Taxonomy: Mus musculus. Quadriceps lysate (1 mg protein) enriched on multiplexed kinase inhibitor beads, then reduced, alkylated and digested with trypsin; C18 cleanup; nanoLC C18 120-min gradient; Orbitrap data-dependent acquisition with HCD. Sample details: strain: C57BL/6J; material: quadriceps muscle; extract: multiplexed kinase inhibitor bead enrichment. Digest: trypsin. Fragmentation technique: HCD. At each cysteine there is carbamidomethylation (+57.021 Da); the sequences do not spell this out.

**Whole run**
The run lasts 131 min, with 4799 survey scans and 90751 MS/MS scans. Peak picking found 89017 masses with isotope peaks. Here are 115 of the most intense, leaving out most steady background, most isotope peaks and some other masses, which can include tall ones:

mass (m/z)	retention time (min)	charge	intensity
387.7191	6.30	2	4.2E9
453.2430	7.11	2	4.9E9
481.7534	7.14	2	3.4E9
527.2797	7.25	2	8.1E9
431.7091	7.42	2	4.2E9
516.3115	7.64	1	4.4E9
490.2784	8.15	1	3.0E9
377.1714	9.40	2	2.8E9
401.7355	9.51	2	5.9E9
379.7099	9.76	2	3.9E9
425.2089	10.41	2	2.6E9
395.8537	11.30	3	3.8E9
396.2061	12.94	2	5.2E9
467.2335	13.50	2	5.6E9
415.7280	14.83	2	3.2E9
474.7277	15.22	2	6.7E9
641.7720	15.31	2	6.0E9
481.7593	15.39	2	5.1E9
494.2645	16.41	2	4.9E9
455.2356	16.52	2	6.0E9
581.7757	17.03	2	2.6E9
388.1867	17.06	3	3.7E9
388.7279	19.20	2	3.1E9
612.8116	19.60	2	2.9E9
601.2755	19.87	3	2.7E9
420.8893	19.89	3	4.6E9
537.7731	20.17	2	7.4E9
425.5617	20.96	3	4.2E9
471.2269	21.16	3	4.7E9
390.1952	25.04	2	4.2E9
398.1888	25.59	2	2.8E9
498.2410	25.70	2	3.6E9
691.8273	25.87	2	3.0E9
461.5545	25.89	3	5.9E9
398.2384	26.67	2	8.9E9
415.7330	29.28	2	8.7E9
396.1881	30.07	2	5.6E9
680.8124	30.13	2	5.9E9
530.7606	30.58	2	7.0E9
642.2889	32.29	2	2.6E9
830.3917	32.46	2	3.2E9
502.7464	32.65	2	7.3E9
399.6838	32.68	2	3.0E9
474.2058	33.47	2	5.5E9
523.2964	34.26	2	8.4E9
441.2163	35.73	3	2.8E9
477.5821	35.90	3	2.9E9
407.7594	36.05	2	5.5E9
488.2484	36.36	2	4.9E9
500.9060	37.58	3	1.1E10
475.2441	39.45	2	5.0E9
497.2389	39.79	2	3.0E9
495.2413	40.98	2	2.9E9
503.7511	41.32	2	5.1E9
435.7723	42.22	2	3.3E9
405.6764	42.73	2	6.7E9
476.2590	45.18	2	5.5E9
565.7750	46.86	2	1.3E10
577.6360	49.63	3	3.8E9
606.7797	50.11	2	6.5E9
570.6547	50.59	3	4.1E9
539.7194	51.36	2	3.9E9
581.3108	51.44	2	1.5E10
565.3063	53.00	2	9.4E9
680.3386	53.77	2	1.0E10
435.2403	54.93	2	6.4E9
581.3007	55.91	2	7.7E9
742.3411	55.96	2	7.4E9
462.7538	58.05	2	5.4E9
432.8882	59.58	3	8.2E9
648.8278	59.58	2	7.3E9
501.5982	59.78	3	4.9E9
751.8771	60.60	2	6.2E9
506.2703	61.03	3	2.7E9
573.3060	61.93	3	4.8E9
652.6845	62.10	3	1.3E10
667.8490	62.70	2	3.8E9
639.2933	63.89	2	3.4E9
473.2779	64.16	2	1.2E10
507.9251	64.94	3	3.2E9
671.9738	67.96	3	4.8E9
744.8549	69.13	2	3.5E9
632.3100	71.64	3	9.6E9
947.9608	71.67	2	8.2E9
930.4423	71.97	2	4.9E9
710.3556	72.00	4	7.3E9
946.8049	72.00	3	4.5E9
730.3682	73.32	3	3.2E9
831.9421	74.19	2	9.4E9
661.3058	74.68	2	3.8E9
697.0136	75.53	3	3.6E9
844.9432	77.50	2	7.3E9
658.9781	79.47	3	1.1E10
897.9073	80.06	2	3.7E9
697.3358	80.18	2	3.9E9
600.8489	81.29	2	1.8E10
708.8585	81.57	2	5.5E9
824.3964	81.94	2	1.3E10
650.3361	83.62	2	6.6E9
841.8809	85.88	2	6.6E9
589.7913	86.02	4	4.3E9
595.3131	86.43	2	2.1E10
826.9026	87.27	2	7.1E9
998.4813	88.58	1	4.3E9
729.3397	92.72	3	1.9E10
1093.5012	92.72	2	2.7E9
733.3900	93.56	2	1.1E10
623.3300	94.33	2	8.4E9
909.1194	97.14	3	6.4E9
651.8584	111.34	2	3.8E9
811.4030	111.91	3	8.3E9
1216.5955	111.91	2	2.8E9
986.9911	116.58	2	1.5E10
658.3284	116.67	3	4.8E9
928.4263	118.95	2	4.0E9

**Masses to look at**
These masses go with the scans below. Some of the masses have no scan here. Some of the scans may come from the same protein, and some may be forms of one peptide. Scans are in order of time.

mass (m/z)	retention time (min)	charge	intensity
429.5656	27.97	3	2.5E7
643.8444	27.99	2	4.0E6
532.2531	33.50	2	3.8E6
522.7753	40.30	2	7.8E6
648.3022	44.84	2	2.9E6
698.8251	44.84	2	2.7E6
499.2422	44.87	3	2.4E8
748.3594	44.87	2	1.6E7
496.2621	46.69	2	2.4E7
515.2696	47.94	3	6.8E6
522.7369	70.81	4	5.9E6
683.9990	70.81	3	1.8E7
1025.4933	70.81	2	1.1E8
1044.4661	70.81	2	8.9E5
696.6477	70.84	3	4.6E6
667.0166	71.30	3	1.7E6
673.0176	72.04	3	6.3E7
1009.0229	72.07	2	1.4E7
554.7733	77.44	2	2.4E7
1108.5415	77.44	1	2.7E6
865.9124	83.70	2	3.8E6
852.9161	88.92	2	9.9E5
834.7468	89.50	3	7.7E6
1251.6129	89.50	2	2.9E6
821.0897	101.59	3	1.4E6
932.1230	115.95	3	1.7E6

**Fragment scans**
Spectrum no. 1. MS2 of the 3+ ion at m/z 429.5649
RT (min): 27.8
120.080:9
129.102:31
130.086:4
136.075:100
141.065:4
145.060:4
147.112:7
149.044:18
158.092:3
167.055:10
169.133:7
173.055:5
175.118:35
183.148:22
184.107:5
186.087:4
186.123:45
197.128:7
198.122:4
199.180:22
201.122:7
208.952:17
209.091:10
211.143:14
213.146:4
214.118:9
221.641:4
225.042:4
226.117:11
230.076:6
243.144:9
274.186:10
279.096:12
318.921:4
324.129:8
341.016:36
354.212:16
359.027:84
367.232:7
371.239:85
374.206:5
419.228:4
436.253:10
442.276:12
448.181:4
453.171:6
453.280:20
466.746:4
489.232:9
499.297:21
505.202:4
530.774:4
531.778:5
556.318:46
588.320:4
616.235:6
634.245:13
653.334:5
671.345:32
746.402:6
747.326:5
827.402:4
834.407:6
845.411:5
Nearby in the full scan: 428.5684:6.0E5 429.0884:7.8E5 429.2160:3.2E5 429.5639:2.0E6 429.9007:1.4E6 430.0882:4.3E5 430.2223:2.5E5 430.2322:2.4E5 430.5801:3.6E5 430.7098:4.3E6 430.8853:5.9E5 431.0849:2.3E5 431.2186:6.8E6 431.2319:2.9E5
Peak assignments: 175.118 = y1 +R, 274.186 = y2 +V, 371.239 = y3 +P, 186.123 = y3²⁺, 442.276 = y4 +A, 221.641 = y4²⁺, 499.297 = y5 +G, 556.318 = y6 +G, 671.345 = y7 +D, 834.407 = y8 +Y, 243.144 = b2 +NK, 453.280 = b4 +PI, 845.411 = b8, 158.092 = y1-NH3, 354.212 = y3-NH3, 653.334 = y7-H2O, 226.117 = b2-NH3, 436.253 = b4-NH3, 827.402 = b8-H2O, 145.060 = int(DG-CO), 169.133 = int(PV-CO), 173.055 = int(DG), 183.148 = int(PI-CO), 186.087 = int(GGA), 197.128 = int(PV), 211.143 = int(PI), 230.076 = int(DGG), 279.096 = int(YD), 374.206 = int(PIY), 489.232 = int(PIYD), 136.075 = Imm-Y
ID: NKPIYDGGAPVR
Certainty: 99%
Other possibilities: none
Source protein: Titin (Ttn, A2ASS6)

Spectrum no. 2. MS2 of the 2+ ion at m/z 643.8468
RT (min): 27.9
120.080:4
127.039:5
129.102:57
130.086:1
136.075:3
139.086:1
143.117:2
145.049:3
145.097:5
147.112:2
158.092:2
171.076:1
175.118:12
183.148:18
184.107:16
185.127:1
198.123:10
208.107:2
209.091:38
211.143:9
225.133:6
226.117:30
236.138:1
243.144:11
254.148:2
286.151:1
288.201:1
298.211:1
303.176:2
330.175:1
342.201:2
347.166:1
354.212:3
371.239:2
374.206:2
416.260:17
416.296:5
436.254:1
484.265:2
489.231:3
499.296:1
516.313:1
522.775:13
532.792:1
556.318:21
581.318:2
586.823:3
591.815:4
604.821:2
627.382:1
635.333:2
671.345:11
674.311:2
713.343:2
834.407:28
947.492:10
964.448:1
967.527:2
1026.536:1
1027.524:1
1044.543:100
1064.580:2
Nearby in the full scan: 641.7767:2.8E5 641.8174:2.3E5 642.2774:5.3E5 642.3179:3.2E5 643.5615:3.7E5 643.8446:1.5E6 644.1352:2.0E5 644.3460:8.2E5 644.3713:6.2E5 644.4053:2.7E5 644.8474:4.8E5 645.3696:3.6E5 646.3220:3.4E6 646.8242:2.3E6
The same neutral mass as scan 1, at another charge and at about the same time. Shared peaks include scan 1's b2, y1, y3, y5, y6, y7 and y8.
Peak assignments: 175.118 = y1 +R, 371.239 = y3 +PV, 499.296 = y5 +GA, 556.318 = y6 +G, 671.345 = y7 +D, 834.407 = y8 +Y, 947.492 = y9 +I, 1044.543 = y10 +P, 522.775 = y10²⁺, 586.823 = y11²⁺ +K, 243.144 = b2 +NK, 158.092 = y1-NH3, 354.212 = y3-NH3, 1026.536 = y10-H2O, 1027.524 = y10-NH3, 225.133 = b2-H2O, 226.117 = b2-NH3, 436.254 = b4-NH3, 635.333 = prec-NH3²⁺, 183.148 = int(PI-CO), 211.143 = int(PI), 374.206 = int(PIY), 489.231 = int(PIYD), 136.075 = Imm-Y
ID: NKPIYDGGAPVR
Certainty: 99%
Other possibilities: none
Source protein: Titin (Ttn, A2ASS6)

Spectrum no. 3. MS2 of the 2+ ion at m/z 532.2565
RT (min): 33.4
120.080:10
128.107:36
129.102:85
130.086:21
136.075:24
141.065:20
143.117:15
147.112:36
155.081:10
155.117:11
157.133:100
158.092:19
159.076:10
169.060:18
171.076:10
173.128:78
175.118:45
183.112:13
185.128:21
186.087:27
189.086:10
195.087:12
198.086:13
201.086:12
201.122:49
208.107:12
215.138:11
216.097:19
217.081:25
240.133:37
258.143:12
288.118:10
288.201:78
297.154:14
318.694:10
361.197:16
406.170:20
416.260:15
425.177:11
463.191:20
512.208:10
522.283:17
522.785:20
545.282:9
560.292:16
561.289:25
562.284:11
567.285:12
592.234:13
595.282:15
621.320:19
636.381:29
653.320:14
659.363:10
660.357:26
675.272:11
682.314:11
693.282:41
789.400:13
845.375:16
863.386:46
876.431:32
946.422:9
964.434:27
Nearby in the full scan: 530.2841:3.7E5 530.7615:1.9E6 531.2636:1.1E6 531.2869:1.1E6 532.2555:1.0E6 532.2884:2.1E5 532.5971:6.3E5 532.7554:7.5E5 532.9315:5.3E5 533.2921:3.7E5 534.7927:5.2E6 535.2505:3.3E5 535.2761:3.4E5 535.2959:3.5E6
Peak assignments: 406.170 = y3 +HSY, 463.191 = y4 +G, 592.234 = y5 +E, 693.282 = y6 +T, 863.386 = y8 +GL, 964.434 = y9 +T, 201.122 = b2 +VT, 258.143 = b3 +G, 675.272 = y6-H2O, 845.375 = y8-H2O, 946.422 = y9-H2O, 183.112 = b2-H2O, 240.133 = b3-H2O, 173.128 = a2, 288.118 = int(TEG), 425.177 = int(TEGH), 136.075 = Imm-Y
ID: VTGLTEGHSY
Certainty: 99%
Other possibilities: none
Source protein: Titin (Ttn, A2ASS6)

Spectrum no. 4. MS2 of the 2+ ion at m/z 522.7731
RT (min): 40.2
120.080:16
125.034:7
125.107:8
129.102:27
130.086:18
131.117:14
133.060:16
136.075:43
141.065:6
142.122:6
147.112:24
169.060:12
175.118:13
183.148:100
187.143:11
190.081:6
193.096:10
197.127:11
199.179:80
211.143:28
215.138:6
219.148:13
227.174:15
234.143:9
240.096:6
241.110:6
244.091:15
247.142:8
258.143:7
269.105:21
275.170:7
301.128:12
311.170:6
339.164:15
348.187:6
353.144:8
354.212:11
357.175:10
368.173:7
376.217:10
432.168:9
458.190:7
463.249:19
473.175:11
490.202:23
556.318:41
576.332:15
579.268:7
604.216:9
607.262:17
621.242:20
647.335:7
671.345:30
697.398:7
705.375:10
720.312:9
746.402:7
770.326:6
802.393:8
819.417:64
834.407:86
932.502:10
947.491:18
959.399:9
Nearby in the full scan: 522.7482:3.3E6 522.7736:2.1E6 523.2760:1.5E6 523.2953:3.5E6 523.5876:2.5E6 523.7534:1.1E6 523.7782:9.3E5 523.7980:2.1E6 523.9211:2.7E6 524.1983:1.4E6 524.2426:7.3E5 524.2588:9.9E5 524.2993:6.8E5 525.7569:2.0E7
Compared with scan 1, this peptide measures about 242.14 Da lighter. Recurring here: that scan's y1, y6, y7 and y8. Shifted by that mass: that scan's b4 to 211.143 (b2 here).
Peak assignments: 175.118 = y1 +R, 556.318 = y6, 671.345 = y7 +D, 834.407 = y8 +Y, 947.491 = y9 +I, 211.143 = b2 +PI, 354.212 = y3-NH3, 183.148 = a2, 136.075 = Imm-Y
ID: PIYDGGAPVR
Certainty: 99%
Other possibilities: none
Source protein: Titin (Ttn, A2ASS6)

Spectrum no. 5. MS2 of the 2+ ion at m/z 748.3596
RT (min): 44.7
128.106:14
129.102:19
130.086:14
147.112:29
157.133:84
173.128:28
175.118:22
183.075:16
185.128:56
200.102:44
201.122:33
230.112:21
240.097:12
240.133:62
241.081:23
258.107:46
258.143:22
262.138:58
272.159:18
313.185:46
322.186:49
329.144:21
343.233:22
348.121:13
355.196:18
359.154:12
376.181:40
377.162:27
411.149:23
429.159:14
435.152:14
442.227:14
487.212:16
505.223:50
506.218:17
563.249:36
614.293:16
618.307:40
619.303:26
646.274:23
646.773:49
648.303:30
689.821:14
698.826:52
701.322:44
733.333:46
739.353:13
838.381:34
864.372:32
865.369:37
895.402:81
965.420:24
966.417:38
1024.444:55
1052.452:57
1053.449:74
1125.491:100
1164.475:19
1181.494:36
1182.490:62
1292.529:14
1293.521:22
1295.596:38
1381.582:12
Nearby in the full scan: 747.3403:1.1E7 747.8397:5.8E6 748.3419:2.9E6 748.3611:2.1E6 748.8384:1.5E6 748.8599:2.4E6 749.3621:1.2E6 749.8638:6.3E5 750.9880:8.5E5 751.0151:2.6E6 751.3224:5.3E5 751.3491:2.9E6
Against scan 3, this peptide measures about 432.21 Da heavier. Recurring here: that scan's b2 and b3. Moved by the same mass: that scan's y3 to 838.381 (y6 here), y4 to 895.402 (y7 here), y5 to 1024.444 (y8 here), y6 to 1125.491 (y9 here), y8 to 1295.596 (y11 here).
Peak assignments: 175.118 = y1 +R, 322.186 = y2 +F, 614.293 = y4 +YE, 701.322 = y5 +S, 838.381 = y6 +H, 895.402 = y7 +G, 1024.444 = y8 +E, 1125.491 = y9 +T, 563.249 = y9²⁺, 1295.596 = y11 +GL, 648.303 = y11²⁺, 698.826 = y12²⁺ +T, 201.122 = b2 +VT, 258.143 = b3 +G, 689.821 = y12-H2O²⁺, 240.133 = b3-H2O, 173.128 = a2, 739.353 = prec-H2O²⁺, 272.159 = int(TGL)
ID: VTGLTEGHSYEFR
Certainty: 99%
Other possibilities: none
Source protein: Titin (Ttn, A2ASS6)
Looks chimeric with: LAQESTMDIENDK [z=2] - 147.112 = y1, 185.128 = b2, 262.138 = y2, 313.185 = b3, 376.181 = y3, 442.227 = b4, 505.223 = y4, 618.307 = y5, 733.333 = y6, 864.372 = y7, 965.420 = y8, 1052.452 = y9, 1181.494 = y10

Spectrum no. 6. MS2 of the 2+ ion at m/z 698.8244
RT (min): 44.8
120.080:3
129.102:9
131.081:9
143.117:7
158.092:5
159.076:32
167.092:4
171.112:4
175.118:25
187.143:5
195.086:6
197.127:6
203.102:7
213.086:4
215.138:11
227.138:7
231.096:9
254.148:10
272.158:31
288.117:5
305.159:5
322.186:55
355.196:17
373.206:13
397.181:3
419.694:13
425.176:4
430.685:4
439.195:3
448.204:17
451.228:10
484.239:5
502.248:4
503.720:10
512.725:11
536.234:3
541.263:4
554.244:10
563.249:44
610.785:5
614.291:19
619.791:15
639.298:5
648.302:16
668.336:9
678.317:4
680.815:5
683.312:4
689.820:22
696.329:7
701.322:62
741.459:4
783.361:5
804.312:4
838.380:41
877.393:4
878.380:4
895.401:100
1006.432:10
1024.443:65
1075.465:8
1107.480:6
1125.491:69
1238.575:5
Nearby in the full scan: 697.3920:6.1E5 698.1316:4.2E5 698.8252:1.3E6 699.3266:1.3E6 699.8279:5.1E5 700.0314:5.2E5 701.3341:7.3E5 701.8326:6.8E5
Relative to scan 5, this peptide measures about 99.07 Da lighter. The two peak together, so the shorter may have broken off the longer in the ion source. Recurring here: scan 5's y4, y5, y6, y7, y8, y9, y9²⁺ and y11²⁺. Moved by the same mass: scan 5's b3 to 159.076 (b2 here).
Peak assignments: 175.118 = y1 +R, 322.186 = y2 +F, 451.228 = y3 +E, 614.291 = y4 +Y, 701.322 = y5 +S, 838.380 = y6 +H, 419.694 = y6²⁺, 895.401 = y7 +G, 448.204 = y7²⁺, 1024.443 = y8 +E, 512.725 = y8²⁺, 1125.491 = y9 +T, 563.249 = y9²⁺, 1238.575 = y10 +L, 619.791 = y10²⁺, 648.302 = y11²⁺ +G, 159.076 = b2 +TG, 272.158 = b3 +L, 373.206 = b4 +T, 502.248 = b5 +E, 696.329 = b7 +GH, 783.361 = b8 +S, 1075.465 = b10 +YE, 158.092 = y1-NH3, 305.159 = y2-NH3, 683.312 = y5-H2O, 877.393 = y7-H2O, 878.380 = y7-NH3, 439.195 = y7-H2O²⁺, 1006.432 = y8-H2O, 503.720 = y8-H2O²⁺, 1107.480 = y9-H2O, 554.244 = y9-H2O²⁺, 610.785 = y10-H2O²⁺, 639.298 = y11-H2O²⁺, 254.148 = b3-H2O, 355.196 = b4-H2O, 484.239 = b5-H2O, 541.263 = b6-H2O, 678.317 = b7-H2O, 131.081 = a2, 668.336 = a7, 689.820 = prec-H2O²⁺, 143.117 = int(GL-CO), 167.092 = int(GH-CO), 171.112 = int(GL), 187.143 = int(LT-CO), 195.086 = int(GH), 197.127 = int(LT-H2O), 203.102 = int(TE-CO), 213.086 = int(TE-H2O), 215.138 = int(LT), 231.096 = int(TE), 288.117 = int(TEG), 425.176 = int(TEGH), 120.080 = Imm-F
ID: TGLTEGHSYEFR
Certainty: 99%
Other possibilities: none
Source protein: Titin (Ttn, A2ASS6)

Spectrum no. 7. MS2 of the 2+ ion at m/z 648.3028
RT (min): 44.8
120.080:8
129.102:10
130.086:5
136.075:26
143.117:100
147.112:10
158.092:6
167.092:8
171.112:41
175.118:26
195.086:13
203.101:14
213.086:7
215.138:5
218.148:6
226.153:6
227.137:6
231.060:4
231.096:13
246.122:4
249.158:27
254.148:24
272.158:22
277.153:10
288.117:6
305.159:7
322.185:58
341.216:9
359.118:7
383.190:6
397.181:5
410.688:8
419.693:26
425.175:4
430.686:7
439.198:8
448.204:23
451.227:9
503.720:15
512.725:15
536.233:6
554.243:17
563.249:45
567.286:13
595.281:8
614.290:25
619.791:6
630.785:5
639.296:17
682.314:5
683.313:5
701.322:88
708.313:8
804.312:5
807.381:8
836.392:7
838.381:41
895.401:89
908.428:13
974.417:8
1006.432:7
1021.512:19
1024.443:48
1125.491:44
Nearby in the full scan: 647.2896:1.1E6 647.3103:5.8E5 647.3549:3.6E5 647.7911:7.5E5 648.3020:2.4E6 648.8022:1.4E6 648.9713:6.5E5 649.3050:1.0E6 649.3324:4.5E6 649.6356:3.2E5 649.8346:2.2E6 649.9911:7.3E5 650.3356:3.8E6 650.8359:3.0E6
Compared with scan 6, this peptide measures about 101.04 Da lighter. The two peak together, so the shorter may have broken off the longer in the ion source. Recurring here: that scan's y6²⁺, y7, y7²⁺, y8, y8²⁺, y9, y9²⁺ and y10²⁺. Shifted by that mass: scan 6's b3 to 171.112 (b2 here), b4 to 272.158 (b3 here), b7 to 595.281 (b6 here), b8 to 682.314 (b7 here), b10 to 974.417 (b9 here).
Peak assignments: 175.118 = y1 +R, 322.185 = y2 +F, 451.227 = y3 +E, 614.290 = y4 +Y, 701.322 = y5 +S, 838.381 = y6 +H, 419.693 = y6²⁺, 895.401 = y7 +G, 448.204 = y7²⁺, 1024.443 = y8 +E, 512.725 = y8²⁺, 1125.491 = y9 +T, 563.249 = y9²⁺, 619.791 = y10²⁺ +L, 171.112 = b2 +GL, 272.158 = b3 +T, 595.281 = b6 +EGH, 682.314 = b7 +S, 974.417 = b9 +YE, 158.092 = y1-NH3, 305.159 = y2-NH3, 683.313 = y5-H2O, 410.688 = y6-H2O²⁺, 439.198 = y7-H2O²⁺, 1006.432 = y8-H2O, 503.720 = y8-H2O²⁺, 554.243 = y9-H2O²⁺, 254.148 = b3-H2O, 383.190 = b4-H2O, 143.117 = a2, 567.286 = a6, 639.296 = prec-H2O²⁺, 167.092 = int(GH-CO), 195.086 = int(GH), 203.101 = int(TE-CO), 213.086 = int(TE-H2O), 215.138 = int(LT), 231.096 = int(TE), 288.117 = int(TEG), 425.175 = int(TEGH), 120.080 = Imm-F, 136.075 = Imm-Y
ID: GLTEGHSYEFR
Certainty: 99%
Other possibilities: none
Source protein: Titin (Ttn, A2ASS6)

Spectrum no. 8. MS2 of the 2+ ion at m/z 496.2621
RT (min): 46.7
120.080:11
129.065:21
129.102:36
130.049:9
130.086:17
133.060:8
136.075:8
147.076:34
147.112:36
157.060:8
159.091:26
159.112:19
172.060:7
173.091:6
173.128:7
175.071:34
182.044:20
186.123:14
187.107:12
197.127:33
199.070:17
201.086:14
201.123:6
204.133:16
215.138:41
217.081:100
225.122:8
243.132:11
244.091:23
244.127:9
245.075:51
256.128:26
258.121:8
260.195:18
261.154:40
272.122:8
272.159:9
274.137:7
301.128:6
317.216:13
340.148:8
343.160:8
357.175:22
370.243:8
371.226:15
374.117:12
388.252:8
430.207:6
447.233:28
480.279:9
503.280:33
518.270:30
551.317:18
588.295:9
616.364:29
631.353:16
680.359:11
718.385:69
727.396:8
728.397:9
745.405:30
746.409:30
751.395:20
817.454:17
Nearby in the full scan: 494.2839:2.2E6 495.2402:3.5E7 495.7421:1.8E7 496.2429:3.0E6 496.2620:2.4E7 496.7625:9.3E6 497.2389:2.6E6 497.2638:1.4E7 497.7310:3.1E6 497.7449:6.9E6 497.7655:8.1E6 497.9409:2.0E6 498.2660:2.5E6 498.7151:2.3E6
Peak assignments: 147.112 = y1 +K, 261.154 = y2 +N, 447.233 = y3 +W, 518.270 = y4 +A, 631.353 = y5 +L, 718.385 = y6 +S, 817.454 = y7 +V, 175.071 = b2 +SS, 274.137 = b3 +V, 129.102 = y1-H2O, 130.086 = y1-NH3, 244.127 = y2-NH3, 430.207 = y3-NH3, 157.060 = b2-H2O, 256.128 = b3-H2O, 343.160 = b4-H2O, 147.076 = a2, 272.159 = int(SLA), 371.226 = int(VSLA), 159.091 = Imm-W
ID: SSVSLAWNK
Certainty: 99%
Other possibilities: none
Source protein: Titin (Ttn, A2ASS6)

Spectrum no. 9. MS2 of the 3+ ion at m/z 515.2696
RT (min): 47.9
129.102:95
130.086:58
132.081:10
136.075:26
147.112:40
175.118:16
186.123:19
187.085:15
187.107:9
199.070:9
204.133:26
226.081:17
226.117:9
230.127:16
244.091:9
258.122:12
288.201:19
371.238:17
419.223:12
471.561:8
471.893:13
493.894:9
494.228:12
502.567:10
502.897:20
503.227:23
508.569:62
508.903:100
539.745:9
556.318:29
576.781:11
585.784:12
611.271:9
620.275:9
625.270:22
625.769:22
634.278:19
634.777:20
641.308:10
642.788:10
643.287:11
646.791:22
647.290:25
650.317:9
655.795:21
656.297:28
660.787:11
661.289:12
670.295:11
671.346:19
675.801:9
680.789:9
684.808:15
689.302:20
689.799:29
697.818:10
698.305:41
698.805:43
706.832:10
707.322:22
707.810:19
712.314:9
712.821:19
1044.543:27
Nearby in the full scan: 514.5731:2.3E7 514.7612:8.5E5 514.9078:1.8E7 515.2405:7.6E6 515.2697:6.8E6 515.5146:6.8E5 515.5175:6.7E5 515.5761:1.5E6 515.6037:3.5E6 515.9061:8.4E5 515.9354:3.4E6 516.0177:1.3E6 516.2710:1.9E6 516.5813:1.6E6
Compared with scan 2, this peptide measures about 257.11 Da heavier. Recurring here: that scan's y1, y3, y6, y7 and y10.
Peak assignments: 175.118 = y1 +R, 371.238 = y3 +PV, 186.123 = y3²⁺, 556.318 = y6 +GGA, 671.346 = y7 +D, 1044.543 = y10 +PIY, 258.122 = b2 +AW, 230.127 = a2, 136.075 = Imm-Y
ID: AWNKPIYDGGAPVR
Certainty: 80%
Other possibilities: none
Source protein: Titin (Ttn, A2ASS6), if the peptide is right

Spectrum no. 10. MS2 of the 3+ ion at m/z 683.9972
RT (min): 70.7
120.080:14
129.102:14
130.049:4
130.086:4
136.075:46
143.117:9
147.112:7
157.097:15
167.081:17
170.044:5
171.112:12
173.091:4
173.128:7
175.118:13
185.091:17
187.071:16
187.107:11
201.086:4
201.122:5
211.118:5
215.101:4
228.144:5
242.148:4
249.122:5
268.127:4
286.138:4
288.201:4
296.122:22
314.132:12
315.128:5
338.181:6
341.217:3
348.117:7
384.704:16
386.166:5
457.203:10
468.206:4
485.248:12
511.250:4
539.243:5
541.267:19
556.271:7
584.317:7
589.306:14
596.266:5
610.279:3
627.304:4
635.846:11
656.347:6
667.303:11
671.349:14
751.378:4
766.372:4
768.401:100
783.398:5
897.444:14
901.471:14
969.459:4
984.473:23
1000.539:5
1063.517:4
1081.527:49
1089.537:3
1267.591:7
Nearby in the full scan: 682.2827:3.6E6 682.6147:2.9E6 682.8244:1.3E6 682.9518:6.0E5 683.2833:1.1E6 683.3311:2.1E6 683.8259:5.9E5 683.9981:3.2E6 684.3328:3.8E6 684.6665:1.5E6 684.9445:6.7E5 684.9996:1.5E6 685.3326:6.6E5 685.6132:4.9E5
Peak assignments: 175.118 = y1 +R, 338.181 = y2 +Y, 485.248 = y3 +F, 584.317 = y4 +V, 671.349 = y5 +S, 768.401 = y6 +P, 384.704 = y6²⁺, 897.444 = y7 +E, 984.473 = y8 +S, 1081.527 = y9 +P, 541.267 = y9²⁺, 1267.591 = y11 +GE, 171.112 = b2 +VA, 242.148 = b3 +A, 556.271 = b6 +ENA, 627.304 = b7 +A, 783.398 = b9 +GV, 969.459 = b11 +GE, 751.378 = y6-NH3, 1063.517 = y9-H2O, 468.206 = b5-NH3, 539.243 = b6-NH3, 610.279 = b7-NH3, 667.303 = b8-NH3, 766.372 = b9-NH3, 143.117 = a2, 129.102 = int(GV-CO), 157.097 = int(GV), 167.081 = int(PS-H2O), 173.091 = int(AE-CO), 185.091 = int(PS), 187.071 = int(GE), 187.107 = int(SV), 201.086 = int(AE), 268.127 = int(VGE-H2O), 286.138 = int(VGE), 296.122 = int(EPS-H2O), 314.132 = int(EPS), 315.128 = int(AEN), 386.166 = int(AAEN), 120.080 = Imm-F, 136.075 = Imm-Y
ID: VAAENAAGVGEPSEPSVFYR
Certainty: 99%
Other possibilities: none
Source protein: Titin (Ttn, A2ASS6)

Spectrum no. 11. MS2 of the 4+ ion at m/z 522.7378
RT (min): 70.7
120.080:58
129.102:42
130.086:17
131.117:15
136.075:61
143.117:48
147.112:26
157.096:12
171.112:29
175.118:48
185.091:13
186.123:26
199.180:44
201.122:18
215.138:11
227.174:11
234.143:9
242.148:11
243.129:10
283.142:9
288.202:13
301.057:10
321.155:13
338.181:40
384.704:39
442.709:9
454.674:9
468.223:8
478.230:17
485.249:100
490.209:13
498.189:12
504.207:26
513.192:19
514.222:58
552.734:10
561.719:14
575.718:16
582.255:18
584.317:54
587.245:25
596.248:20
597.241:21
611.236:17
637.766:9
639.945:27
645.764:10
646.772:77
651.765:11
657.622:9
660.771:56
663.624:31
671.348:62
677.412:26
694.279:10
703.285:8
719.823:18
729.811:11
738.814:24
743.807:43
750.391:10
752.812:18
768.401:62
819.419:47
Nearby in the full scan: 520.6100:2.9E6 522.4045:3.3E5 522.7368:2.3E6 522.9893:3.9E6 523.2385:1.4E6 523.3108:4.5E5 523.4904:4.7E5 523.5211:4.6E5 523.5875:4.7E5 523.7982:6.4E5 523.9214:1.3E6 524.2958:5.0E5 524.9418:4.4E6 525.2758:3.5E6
Peak assignments: 175.118 = y1 +R, 338.181 = y2 +Y, 485.249 = y3 +F, 243.129 = y3²⁺, 584.317 = y4 +V, 671.348 = y5 +S, 768.401 = y6 +P, 384.704 = y6²⁺, 171.112 = b2 +VA, 242.148 = b3 +A, 321.155 = y2-NH3, 468.223 = y3-NH3, 750.391 = y6-H2O, 143.117 = a2, 120.080 = Imm-F, 136.075 = Imm-Y
ID: VAAENAAGVGEPSEPSVFYR with a calcium ion in place of two protons (+37.947 Da); the site is not settled
Certainty: 40%
Other possibilities: none
Source protein: Titin (Ttn, A2ASS6), if the peptide is right

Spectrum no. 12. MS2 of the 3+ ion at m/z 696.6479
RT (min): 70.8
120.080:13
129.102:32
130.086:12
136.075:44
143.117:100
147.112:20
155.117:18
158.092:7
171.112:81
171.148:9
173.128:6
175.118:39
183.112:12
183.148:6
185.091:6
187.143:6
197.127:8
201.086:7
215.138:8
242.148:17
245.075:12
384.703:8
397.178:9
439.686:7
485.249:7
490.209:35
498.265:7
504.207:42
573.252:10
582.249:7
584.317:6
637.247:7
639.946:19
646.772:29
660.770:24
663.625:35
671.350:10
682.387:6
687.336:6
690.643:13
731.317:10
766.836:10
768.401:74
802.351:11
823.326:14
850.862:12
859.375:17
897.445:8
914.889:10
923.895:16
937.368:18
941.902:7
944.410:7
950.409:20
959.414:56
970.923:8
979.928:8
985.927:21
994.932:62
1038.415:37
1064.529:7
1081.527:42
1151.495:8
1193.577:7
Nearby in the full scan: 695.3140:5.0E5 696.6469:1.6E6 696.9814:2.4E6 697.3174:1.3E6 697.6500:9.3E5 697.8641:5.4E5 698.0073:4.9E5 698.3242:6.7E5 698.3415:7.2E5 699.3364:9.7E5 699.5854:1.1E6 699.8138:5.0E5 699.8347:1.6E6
Against scan 10, the neutral mass is about 37.95 Da heavier. Recurring here: scan 10's y1, y3, y4, y5, y6, y6²⁺, y7 and y9.
Peak assignments: 175.118 = y1 +R, 485.249 = y3 +FY, 584.317 = y4 +V, 671.350 = y5 +S, 768.401 = y6 +P, 384.703 = y6²⁺, 897.445 = y7 +E, 1081.527 = y9 +PS, 731.317 = y13²⁺, 766.836 = y14²⁺ +A, 802.351 = y15²⁺ +A, 859.375 = y16²⁺ +N, 923.895 = y17²⁺ +E, 959.414 = y18²⁺ +A, 639.946 = y18³⁺, 994.932 = y19²⁺ +A, 663.625 = y19³⁺, 171.112 = b2 +VA, 242.148 = b3 +A, 158.092 = y1-NH3, 850.862 = y16-NH3²⁺, 914.889 = y17-H2O²⁺, 950.409 = y18-H2O²⁺, 985.927 = y19-H2O²⁺, 143.117 = a2, 690.643 = prec-H2O³⁺, 185.091 = int(PS), 201.086 = int(AE), 120.080 = Imm-F, 136.075 = Imm-Y
ID: VAAENAAGVGEPSEPSVFYR + a calcium ion in place of two protons (+37.947 Da) (site open)
Certainty: 90%
Other possibilities: none
Source protein: Titin (Ttn, A2ASS6)

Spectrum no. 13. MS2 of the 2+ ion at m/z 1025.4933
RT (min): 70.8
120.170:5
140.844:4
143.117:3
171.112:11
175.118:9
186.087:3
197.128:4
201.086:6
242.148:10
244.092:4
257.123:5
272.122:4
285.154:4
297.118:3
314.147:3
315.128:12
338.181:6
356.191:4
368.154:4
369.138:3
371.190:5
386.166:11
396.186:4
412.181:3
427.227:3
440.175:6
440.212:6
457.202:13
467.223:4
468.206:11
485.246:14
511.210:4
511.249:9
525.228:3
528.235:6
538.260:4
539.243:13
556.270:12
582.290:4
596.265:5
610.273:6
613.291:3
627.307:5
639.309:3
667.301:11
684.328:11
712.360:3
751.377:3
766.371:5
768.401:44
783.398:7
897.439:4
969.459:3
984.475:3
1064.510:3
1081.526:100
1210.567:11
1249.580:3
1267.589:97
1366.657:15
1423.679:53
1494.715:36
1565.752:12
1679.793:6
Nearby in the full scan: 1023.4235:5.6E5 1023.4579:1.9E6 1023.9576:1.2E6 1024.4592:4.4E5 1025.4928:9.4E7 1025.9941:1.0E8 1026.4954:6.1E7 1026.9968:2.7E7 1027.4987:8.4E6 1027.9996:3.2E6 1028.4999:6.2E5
The same neutral mass as scan 10, in a different charge state and at about the same time. Shared peaks include that scan's y1, y2, y3, y6, y7, y8, y9 and y11.
Peak assignments: 175.118 = y1 +R, 338.181 = y2 +Y, 485.246 = y3 +F, 768.401 = y6 +PSV, 897.439 = y7 +E, 984.475 = y8 +S, 1081.526 = y9 +P, 1210.567 = y10 +E, 1267.589 = y11 +G, 1366.657 = y12 +V, 1423.679 = y13 +G, 1494.715 = y14 +A, 1679.793 = y16 +NA, 171.112 = b2 +VA, 242.148 = b3 +A, 371.190 = b4 +E, 556.270 = b6 +NA, 627.307 = b7 +A, 684.328 = b8 +G, 783.398 = b9 +V, 969.459 = b11 +GE, 751.377 = y6-NH3, 1249.580 = y11-H2O, 467.223 = b5-H2O, 468.206 = b5-NH3, 538.260 = b6-H2O, 539.243 = b6-NH3, 667.301 = b8-NH3, 766.371 = b9-NH3, 143.117 = a2, 186.087 = int(NA), 201.086 = int(AE), 244.092 = int(EN), 257.123 = int(NAA), 272.122 = int(AAE), 285.154 = int(AGVG), 297.118 = int(AEN-H2O), 314.147 = int(NAAG), 315.128 = int(AEN), 386.166 = int(AAEN)
ID: VAAENAAGVGEPSEPSVFYR
Certainty: 99%
Other possibilities: none
Source protein: Titin (Ttn, A2ASS6)

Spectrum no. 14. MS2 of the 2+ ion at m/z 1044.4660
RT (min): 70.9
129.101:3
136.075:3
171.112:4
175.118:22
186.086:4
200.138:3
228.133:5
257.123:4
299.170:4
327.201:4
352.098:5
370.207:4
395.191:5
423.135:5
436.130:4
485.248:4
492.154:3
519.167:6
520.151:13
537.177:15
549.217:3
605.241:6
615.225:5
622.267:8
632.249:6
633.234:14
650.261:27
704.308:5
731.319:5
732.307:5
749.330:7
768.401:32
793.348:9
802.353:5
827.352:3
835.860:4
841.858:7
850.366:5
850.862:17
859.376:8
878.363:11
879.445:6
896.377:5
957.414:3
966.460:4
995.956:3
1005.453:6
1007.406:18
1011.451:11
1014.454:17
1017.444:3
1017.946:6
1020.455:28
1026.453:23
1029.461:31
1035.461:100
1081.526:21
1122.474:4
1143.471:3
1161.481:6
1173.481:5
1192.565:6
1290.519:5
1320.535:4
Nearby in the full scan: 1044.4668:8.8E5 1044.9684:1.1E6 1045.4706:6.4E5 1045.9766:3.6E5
Peak assignments: nothing assigned
ID: no reliable match

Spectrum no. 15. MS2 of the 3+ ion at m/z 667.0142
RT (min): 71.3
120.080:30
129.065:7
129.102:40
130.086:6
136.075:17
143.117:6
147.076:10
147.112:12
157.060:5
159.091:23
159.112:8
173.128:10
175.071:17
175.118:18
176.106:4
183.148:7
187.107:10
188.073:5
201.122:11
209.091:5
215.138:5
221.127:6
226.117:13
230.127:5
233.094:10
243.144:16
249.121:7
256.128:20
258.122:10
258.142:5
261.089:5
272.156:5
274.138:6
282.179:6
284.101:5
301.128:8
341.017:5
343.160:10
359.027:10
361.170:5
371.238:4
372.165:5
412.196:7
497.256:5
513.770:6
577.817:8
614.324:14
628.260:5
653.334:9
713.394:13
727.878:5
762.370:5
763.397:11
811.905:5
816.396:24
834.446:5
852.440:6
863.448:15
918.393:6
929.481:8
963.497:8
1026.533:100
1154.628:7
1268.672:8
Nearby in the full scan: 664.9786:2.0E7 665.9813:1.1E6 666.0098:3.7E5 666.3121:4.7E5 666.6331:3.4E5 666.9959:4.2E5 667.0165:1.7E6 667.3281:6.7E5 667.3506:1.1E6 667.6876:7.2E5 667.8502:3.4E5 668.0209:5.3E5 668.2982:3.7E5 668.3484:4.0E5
Against scan 2, the neutral mass is about 712.34 Da heavier. The peaks in common include scan 2's y1 and y3. Moved by the same mass: that scan's y6 to 1268.672 (y12 here).
Peak assignments: 175.118 = y1 +R, 371.238 = y3 +PV, 653.334 = y7, 816.396 = y8 +Y, 929.481 = y9 +I, 1026.533 = y10 +P, 513.770 = y10²⁺, 1154.628 = y11 +K, 577.817 = y11²⁺, 1268.672 = y12 +N, 727.878 = y13²⁺ +W, 763.397 = y14²⁺ +A, 175.071 = b2 +SS, 274.138 = b3 +V, 361.170 = b4 +S, 157.060 = b2-H2O, 256.128 = b3-H2O, 343.160 = b4-H2O, 147.076 = a2, 129.065 = int(GA), 159.112 = int(SV-CO), 173.128 = int(SL-CO), 187.107 = int(SV), 201.122 = int(SL), 226.117 = int(GAP), 230.127 = int(AW-CO), 243.144 = int(NK), 258.122 = int(AW), 301.128 = int(WN), 372.165 = int(AWN), 136.075 = Imm-Y, 159.091 = Imm-W
ID: SSVSLAWNKPIYD(-18.01)GGAPVR
Certainty: 85%
Other possibilities: none
Source protein: Titin (Ttn, A2ASS6)

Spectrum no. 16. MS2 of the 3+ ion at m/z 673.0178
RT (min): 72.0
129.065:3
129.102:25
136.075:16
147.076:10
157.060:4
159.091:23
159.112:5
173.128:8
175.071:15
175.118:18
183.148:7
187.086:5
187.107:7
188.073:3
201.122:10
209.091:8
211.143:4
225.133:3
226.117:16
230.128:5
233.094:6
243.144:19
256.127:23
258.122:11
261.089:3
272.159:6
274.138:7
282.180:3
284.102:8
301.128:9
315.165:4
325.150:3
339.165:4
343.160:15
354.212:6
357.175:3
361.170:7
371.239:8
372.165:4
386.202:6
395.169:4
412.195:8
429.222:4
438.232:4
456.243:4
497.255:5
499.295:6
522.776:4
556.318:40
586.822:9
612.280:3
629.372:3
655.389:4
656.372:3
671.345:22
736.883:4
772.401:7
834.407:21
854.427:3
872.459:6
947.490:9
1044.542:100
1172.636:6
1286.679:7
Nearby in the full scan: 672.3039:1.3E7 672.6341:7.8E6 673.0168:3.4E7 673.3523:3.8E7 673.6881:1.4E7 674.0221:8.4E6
Compared with scan 15, this peptide measures about 18.01 Da heavier. The peaks in common include that scan's b2, b3, b4, y1 and y3. Shifted by that mass, divided by the ion's charge: scan 15's y7 to 671.345, y8 to 834.407, y9 to 947.490, y10 to 1044.542, y10²⁺ to 522.776.
Peak assignments: 175.118 = y1 +R, 371.239 = y3 +PV, 499.295 = y5 +GA, 556.318 = y6 +G, 671.345 = y7 +D, 834.407 = y8 +Y, 947.490 = y9 +I, 1044.542 = y10 +P, 522.776 = y10²⁺, 1172.636 = y11 +K, 586.822 = y11²⁺, 1286.679 = y12 +N, 736.883 = y13²⁺ +W, 772.401 = y14²⁺ +A, 872.459 = y16²⁺ +SL, 175.071 = b2 +SS, 274.138 = b3 +V, 361.170 = b4 +S, 354.212 = y3-NH3, 157.060 = b2-H2O, 256.127 = b3-H2O, 343.160 = b4-H2O, 456.243 = b5-H2O, 147.076 = a2, 129.065 = int(GA), 159.112 = int(SV-CO), 173.128 = int(SL-CO), 183.148 = int(PI-CO), 187.107 = int(SV), 201.122 = int(SL), 211.143 = int(PI), 226.117 = int(GAP), 230.128 = int(AW-CO), 243.144 = int(NK), 258.122 = int(AW), 272.159 = int(SLA), 301.128 = int(WN), 372.165 = int(AWN), 429.222 = int(WNK), 136.075 = Imm-Y, 159.091 = Imm-W
ID: SSVSLAWNKPIYDGGAPVR
Certainty: 99%
Other possibilities: none
Source protein: Titin (Ttn, A2ASS6)

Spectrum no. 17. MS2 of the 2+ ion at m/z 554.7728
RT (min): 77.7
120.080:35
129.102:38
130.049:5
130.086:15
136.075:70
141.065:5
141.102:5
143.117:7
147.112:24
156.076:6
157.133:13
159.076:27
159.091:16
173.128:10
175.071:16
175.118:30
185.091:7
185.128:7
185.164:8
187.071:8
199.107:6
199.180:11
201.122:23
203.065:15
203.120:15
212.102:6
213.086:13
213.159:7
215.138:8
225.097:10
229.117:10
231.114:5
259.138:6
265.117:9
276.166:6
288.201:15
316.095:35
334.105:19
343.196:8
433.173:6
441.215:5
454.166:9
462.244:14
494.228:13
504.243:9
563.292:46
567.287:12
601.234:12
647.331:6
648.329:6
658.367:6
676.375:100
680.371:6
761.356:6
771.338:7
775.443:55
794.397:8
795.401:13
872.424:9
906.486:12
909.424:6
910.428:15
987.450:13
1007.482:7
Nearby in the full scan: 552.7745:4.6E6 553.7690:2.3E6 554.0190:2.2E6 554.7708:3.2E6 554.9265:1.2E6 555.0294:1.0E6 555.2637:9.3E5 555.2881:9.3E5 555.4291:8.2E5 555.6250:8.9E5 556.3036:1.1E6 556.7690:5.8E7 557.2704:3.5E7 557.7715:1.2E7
Peak assignments: 175.118 = y1 +R, 276.166 = y2 +T, 462.244 = y3 +W, 563.292 = y4 +T, 676.375 = y5 +L, 775.443 = y6 +V, 906.486 = y7 +M, 203.065 = b2 +DS, 334.105 = b3 +M, 433.173 = b4 +V, 259.138 = y2-NH3, 658.367 = y5-H2O, 316.095 = b3-H2O, 175.071 = a2, 159.091 = Imm-W
ID: DSMVLTWTR
Certainty: 99%
Other possibilities: none
Source protein: Titin (Ttn, A2ASS6)

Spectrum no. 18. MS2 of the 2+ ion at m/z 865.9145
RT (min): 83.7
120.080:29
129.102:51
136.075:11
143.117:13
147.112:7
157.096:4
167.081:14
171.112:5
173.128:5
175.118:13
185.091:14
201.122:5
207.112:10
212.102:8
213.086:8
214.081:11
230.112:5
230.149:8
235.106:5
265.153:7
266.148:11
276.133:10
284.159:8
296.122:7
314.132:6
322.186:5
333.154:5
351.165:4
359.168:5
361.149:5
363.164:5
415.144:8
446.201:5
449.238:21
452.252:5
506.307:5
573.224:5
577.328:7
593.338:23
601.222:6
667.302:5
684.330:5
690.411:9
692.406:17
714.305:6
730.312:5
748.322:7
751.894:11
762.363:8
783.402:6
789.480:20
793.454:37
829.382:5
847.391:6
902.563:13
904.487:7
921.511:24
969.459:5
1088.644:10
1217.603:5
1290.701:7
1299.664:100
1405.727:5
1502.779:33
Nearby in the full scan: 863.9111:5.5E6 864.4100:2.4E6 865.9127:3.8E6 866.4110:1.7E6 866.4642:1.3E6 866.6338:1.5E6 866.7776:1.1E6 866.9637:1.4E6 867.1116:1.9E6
Against scan 10, this peptide measures about 319.16 Da lighter. The peaks in common include scan 10's b2, b9 and b11. Moved by the same mass: scan 10's y6 to 449.238 (y4 here), y9 to 762.363 (y7 here).
Peak assignments: 265.153 = y2 +VF, 449.238 = y4 +PS, 762.363 = y7 +PSE, 171.112 = b2 +VA, 684.330 = b8, 783.402 = b9 +V, 969.459 = b11 +GE, 667.302 = b8-NH3, 143.117 = a2, 120.080 = Imm-F
ID: VAAENAAGVGEPSEPSVF
Certainty: 80%
Other possibilities: none
Source protein: Titin (Ttn, A2ASS6), if the peptide is right

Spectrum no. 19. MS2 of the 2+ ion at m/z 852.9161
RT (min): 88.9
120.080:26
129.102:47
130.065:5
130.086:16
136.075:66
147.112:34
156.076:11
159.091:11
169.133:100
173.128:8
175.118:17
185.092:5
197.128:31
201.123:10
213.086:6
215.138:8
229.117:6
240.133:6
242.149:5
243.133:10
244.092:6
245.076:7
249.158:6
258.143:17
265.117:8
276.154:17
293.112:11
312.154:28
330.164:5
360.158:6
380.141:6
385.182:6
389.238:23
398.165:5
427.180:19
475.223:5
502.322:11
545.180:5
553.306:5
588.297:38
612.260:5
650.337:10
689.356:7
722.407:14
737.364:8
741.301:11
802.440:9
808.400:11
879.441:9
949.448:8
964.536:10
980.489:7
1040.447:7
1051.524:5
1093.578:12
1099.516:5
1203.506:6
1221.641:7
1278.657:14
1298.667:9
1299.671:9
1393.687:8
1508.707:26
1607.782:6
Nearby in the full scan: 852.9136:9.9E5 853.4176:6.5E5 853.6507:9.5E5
Peak assignments: 147.112 = y1 +K, 276.154 = y2 +E, 389.238 = y3 +L, 502.322 = y4 +I, 722.407 = y6 +GY, 964.536 = y8 +IE, 1093.578 = y9 +E, 1221.641 = y11 +GA, 1278.657 = y12 +G, 1393.687 = y13 +D, 1508.707 = y14 +D, 1607.782 = y15 +V, 197.128 = b2 +PV, 312.154 = b3 +D, 427.180 = b4 +D, 612.260 = b7 +GGA, 741.301 = b8 +E, 1040.447 = b11 +IEG, 1203.506 = b12 +Y, 129.102 = y1-H2O, 130.086 = y1-NH3, 258.143 = y2-H2O, 169.133 = a2, 215.138 = int(EI-CO), 243.133 = int(EI), 136.075 = Imm-Y
ID: PVDDGGAEIEGYILEK
Certainty: 99%
Other possibilities: none
Source protein: Titin (Ttn, A2ASS6)

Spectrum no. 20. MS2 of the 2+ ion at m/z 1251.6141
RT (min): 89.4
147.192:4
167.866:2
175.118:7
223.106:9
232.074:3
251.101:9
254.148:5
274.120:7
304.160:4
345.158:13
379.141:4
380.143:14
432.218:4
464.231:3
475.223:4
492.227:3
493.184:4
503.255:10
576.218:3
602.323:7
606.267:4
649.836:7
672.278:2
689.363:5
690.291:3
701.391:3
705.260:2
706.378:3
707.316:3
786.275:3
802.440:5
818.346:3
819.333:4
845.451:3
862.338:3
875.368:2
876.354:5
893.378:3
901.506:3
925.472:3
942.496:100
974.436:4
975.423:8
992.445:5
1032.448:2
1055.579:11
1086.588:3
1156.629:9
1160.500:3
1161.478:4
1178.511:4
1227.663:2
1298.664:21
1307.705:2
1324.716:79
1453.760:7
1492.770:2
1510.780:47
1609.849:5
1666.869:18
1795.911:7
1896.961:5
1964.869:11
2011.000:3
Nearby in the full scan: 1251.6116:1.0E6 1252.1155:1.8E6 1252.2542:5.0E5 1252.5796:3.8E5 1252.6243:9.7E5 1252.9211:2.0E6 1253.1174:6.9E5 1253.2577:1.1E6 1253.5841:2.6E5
Peak assignments: 175.118 = y1 +R, 304.160 = y2 +E, 432.218 = y3 +Q, 503.255 = y4 +A, 602.323 = y5 +V, 701.391 = y6 +V, 845.451 = y8 +GS, 942.496 = y9 +P, 1055.579 = y10 +I, 1156.629 = y11 +T, 1227.663 = y12 +A, 1324.716 = y13 +P, 1453.760 = y14 +E, 1510.780 = y15 +G, 1609.849 = y16 +V, 1666.869 = y17 +G, 1795.911 = y18 +E, 1896.961 = y19 +T, 2011.000 = y20 +N, 274.120 = b2 +IC, 345.158 = b3 +A, 492.227 = b4 +F, 606.267 = b5 +N, 707.316 = b6 +T, 893.378 = b8 +EG, 992.445 = b9 +V, 1178.511 = b11 +GE, 925.472 = y9-NH3, 1492.770 = y15-H2O, 690.291 = b6-NH3, 818.346 = b7-H2O, 819.333 = b7-NH3, 875.368 = b8-H2O, 876.354 = b8-NH3, 974.436 = b9-H2O, 975.423 = b9-NH3, 1032.448 = b10-NH3, 1160.500 = b11-H2O, 1161.478 = b11-NH3, 464.231 = a4, 232.074 = int(CA), 379.141 = int(CAF), 493.184 = int(CAFN)
ID: ICAFNTEGVGEPATIPGSVVAQER
Certainty: 99%
Other possibilities: none
Source protein: Titin (Ttn, A2ASS6)

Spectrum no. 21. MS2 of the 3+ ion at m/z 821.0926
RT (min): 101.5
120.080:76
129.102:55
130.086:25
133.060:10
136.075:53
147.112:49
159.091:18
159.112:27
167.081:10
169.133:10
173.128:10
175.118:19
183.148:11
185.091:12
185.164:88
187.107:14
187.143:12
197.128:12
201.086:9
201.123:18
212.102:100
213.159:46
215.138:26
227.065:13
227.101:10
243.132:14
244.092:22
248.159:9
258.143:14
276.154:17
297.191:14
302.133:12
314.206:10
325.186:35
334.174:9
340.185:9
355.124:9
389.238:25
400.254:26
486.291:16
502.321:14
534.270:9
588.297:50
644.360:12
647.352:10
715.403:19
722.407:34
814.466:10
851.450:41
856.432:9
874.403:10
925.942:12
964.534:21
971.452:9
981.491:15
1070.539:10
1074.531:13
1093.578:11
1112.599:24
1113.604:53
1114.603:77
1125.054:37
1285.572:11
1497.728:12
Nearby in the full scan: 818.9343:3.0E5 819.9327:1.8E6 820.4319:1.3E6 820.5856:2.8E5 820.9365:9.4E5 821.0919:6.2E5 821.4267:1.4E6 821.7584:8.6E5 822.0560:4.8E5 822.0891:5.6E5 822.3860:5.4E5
Compared with scan 19, this peptide measures about 756.44 Da heavier. Shared peaks include that scan's y1, y2, y3, y4, y6, y8 and y9. Moved by the same mass: that scan's b8 to 1497.728 (b14 here).
Peak assignments: 147.112 = y1 +K, 276.154 = y2 +E, 389.238 = y3 +L, 502.321 = y4 +I, 722.407 = y6 +GY, 851.450 = y7 +E, 964.534 = y8 +I, 1093.578 = y9 +E, 981.491 = y18²⁺, 1074.531 = y19²⁺ +W, 1125.054 = y20²⁺ +T, 213.159 = b2 +VL, 314.206 = b3 +T, 1497.728 = b14, 129.102 = y1-H2O, 130.086 = y1-NH3, 258.143 = y2-H2O, 185.164 = a2, 334.174 = int(GYI), 136.075 = Imm-Y, 159.091 = Imm-W
ID: VLTWTRPVDDGGAEIEGYILEK
Certainty: 99%
Other possibilities: none
Source protein: Titin (Ttn, A2ASS6)

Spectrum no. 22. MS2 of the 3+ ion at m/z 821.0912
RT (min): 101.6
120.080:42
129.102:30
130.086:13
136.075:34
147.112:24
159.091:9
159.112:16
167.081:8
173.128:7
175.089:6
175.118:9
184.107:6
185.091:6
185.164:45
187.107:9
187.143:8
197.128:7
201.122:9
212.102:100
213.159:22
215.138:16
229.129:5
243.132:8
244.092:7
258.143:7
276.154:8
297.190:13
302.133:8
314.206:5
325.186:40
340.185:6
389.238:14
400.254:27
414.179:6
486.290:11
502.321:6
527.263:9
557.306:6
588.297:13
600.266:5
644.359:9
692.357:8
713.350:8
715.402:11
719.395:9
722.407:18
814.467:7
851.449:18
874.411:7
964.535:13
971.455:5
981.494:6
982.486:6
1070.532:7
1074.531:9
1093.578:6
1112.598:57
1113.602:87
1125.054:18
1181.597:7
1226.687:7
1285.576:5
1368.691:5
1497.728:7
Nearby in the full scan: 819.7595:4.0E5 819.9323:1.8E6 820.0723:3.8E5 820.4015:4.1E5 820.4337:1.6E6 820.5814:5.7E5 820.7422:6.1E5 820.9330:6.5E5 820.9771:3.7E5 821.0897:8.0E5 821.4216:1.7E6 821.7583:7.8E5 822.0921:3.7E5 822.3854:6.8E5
The same precursor as scan 21 and at about the same time. The peaks in common include that scan's y4, y6, y7, y8, y9, y18²⁺, y19²⁺ and y20²⁺.
Peak assignments: 147.112 = y1 +K, 276.154 = y2 +E, 389.238 = y3 +L, 502.321 = y4 +I, 722.407 = y6 +GY, 851.449 = y7 +E, 964.535 = y8 +I, 1093.578 = y9 +E, 981.494 = y18²⁺, 1074.531 = y19²⁺ +W, 1125.054 = y20²⁺ +T, 1181.597 = y21²⁺ +L, 213.159 = b2 +VL, 314.206 = b3 +T, 1368.691 = b13, 1497.728 = b14 +E, 129.102 = y1-H2O, 130.086 = y1-NH3, 258.143 = y2-H2O, 185.164 = a2, 136.075 = Imm-Y, 159.091 = Imm-W
ID: VLTWTRPVDDGGAEIEGYILEK
Certainty: 99%
Other possibilities: none
Source protein: Titin (Ttn, A2ASS6)

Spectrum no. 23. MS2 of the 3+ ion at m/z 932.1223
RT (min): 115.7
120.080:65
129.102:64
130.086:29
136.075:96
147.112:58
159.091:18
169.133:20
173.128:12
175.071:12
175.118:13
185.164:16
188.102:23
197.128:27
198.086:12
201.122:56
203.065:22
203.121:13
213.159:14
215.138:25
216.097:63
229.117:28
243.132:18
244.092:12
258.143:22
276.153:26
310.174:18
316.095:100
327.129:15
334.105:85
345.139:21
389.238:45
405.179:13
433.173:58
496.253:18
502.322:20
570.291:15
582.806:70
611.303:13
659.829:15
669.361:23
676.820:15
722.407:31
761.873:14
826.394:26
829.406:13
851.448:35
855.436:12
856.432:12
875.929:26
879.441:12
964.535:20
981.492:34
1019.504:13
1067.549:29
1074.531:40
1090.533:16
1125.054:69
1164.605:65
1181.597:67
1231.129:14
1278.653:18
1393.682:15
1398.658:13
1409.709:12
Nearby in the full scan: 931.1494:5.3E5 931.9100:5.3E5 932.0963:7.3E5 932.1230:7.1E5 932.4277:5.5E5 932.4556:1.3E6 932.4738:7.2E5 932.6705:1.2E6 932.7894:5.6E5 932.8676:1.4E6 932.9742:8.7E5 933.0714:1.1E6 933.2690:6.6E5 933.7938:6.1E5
Against scan 21, this peptide measures about 333.09 Da heavier. Shared peaks include scan 21's y3, y4, y6, y7, y8, y18²⁺, y19²⁺ and y20²⁺.
Peak assignments: 147.112 = y1 +K, 276.153 = y2 +E, 389.238 = y3 +L, 502.322 = y4 +I, 722.407 = y6 +GY, 851.448 = y7 +E, 964.535 = y8 +I, 1164.605 = y10 +AE, 582.806 = y10²⁺, 1278.653 = y12 +GG, 1393.682 = y13 +D, 981.492 = y18²⁺, 1074.531 = y19²⁺ +W, 1125.054 = y20²⁺ +T, 1181.597 = y21²⁺ +L, 1231.129 = y22²⁺ +V, 203.065 = b2 +DS, 334.105 = b3 +M, 433.173 = b4 +V, 1090.533 = b9, 129.102 = y1-H2O, 130.086 = y1-NH3, 258.143 = y2-H2O, 316.095 = b3-H2O, 175.071 = a2, 405.179 = a4, 169.133 = int(PV-CO), 185.164 = int(VL-CO), 197.128 = int(PV), 213.159 = int(VL), 215.138 = int(LT), 243.132 = int(EI), 136.075 = Imm-Y, 159.091 = Imm-W
ID: DSMVLTWTRPVDDGGAEIEGYILEK
Certainty: 99%
Other possibilities: none
Source protein: Titin (Ttn, A2ASS6)

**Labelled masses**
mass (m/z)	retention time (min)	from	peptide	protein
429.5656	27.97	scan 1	NKPIYDGGAPVR	Ttn
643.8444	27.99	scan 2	NKPIYDGGAPVR	Ttn
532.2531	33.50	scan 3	VTGLTEGHSY	Ttn
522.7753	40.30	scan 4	PIYDGGAPVR	Ttn
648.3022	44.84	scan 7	GLTEGHSYEFR	Ttn
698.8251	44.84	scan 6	TGLTEGHSYEFR	Ttn
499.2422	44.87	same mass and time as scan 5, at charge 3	VTGLTEGHSYEFR	Ttn
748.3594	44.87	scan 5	VTGLTEGHSYEFR	Ttn
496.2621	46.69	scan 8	SSVSLAWNK	Ttn
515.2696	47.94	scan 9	AWNKPIYDGGAPVR (uncertain)	Ttn, if the peptide is right
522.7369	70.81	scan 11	VAAENAAGVGEPSEPSVFYR + a calcium ion in place of two protons (+37.947 Da) (site open) (only a guess)	Ttn, if the peptide is right
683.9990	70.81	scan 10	VAAENAAGVGEPSEPSVFYR	Ttn
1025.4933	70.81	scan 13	VAAENAAGVGEPSEPSVFYR	Ttn
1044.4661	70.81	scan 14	unknown	-
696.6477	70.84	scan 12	VAAENAAGVGEPSEPSVFYR and a calcium ion in place of two protons (+37.947 Da), position not fixed by the fragments	Ttn
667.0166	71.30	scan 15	SSVSLAWNKPIYD(-18.01)GGAPVR	Ttn
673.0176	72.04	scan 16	SSVSLAWNKPIYDGGAPVR	Ttn
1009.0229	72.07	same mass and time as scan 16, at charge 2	SSVSLAWNKPIYDGGAPVR	Ttn
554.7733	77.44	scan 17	DSMVLTWTR	Ttn
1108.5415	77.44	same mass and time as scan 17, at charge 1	DSMVLTWTR	Ttn
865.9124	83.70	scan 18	VAAENAAGVGEPSEPSVF (uncertain)	Ttn, if the peptide is right
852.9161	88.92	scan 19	PVDDGGAEIEGYILEK	Ttn
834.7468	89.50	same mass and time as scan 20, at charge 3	ICAFNTEGVGEPATIPGSVVAQER	Ttn
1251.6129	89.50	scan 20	ICAFNTEGVGEPATIPGSVVAQER	Ttn
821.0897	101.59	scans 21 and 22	VLTWTRPVDDGGAEIEGYILEK	Ttn
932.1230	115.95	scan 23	DSMVLTWTRPVDDGGAEIEGYILEK	Ttn

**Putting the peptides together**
- Scans 1, 2, 3, 4, 5, 6, 7, 8, 10, 12, 13, 15, 16, 17, 19, 20, 21, 22 and 23: 14 peptides of Titin (Ttn, A2ASS6). These scans cover residues 26705-26729, 26752-26784, 26806-26824 and 26867-26890 of its 35213 residues. Scans 9, 11 and 18 may belong here too.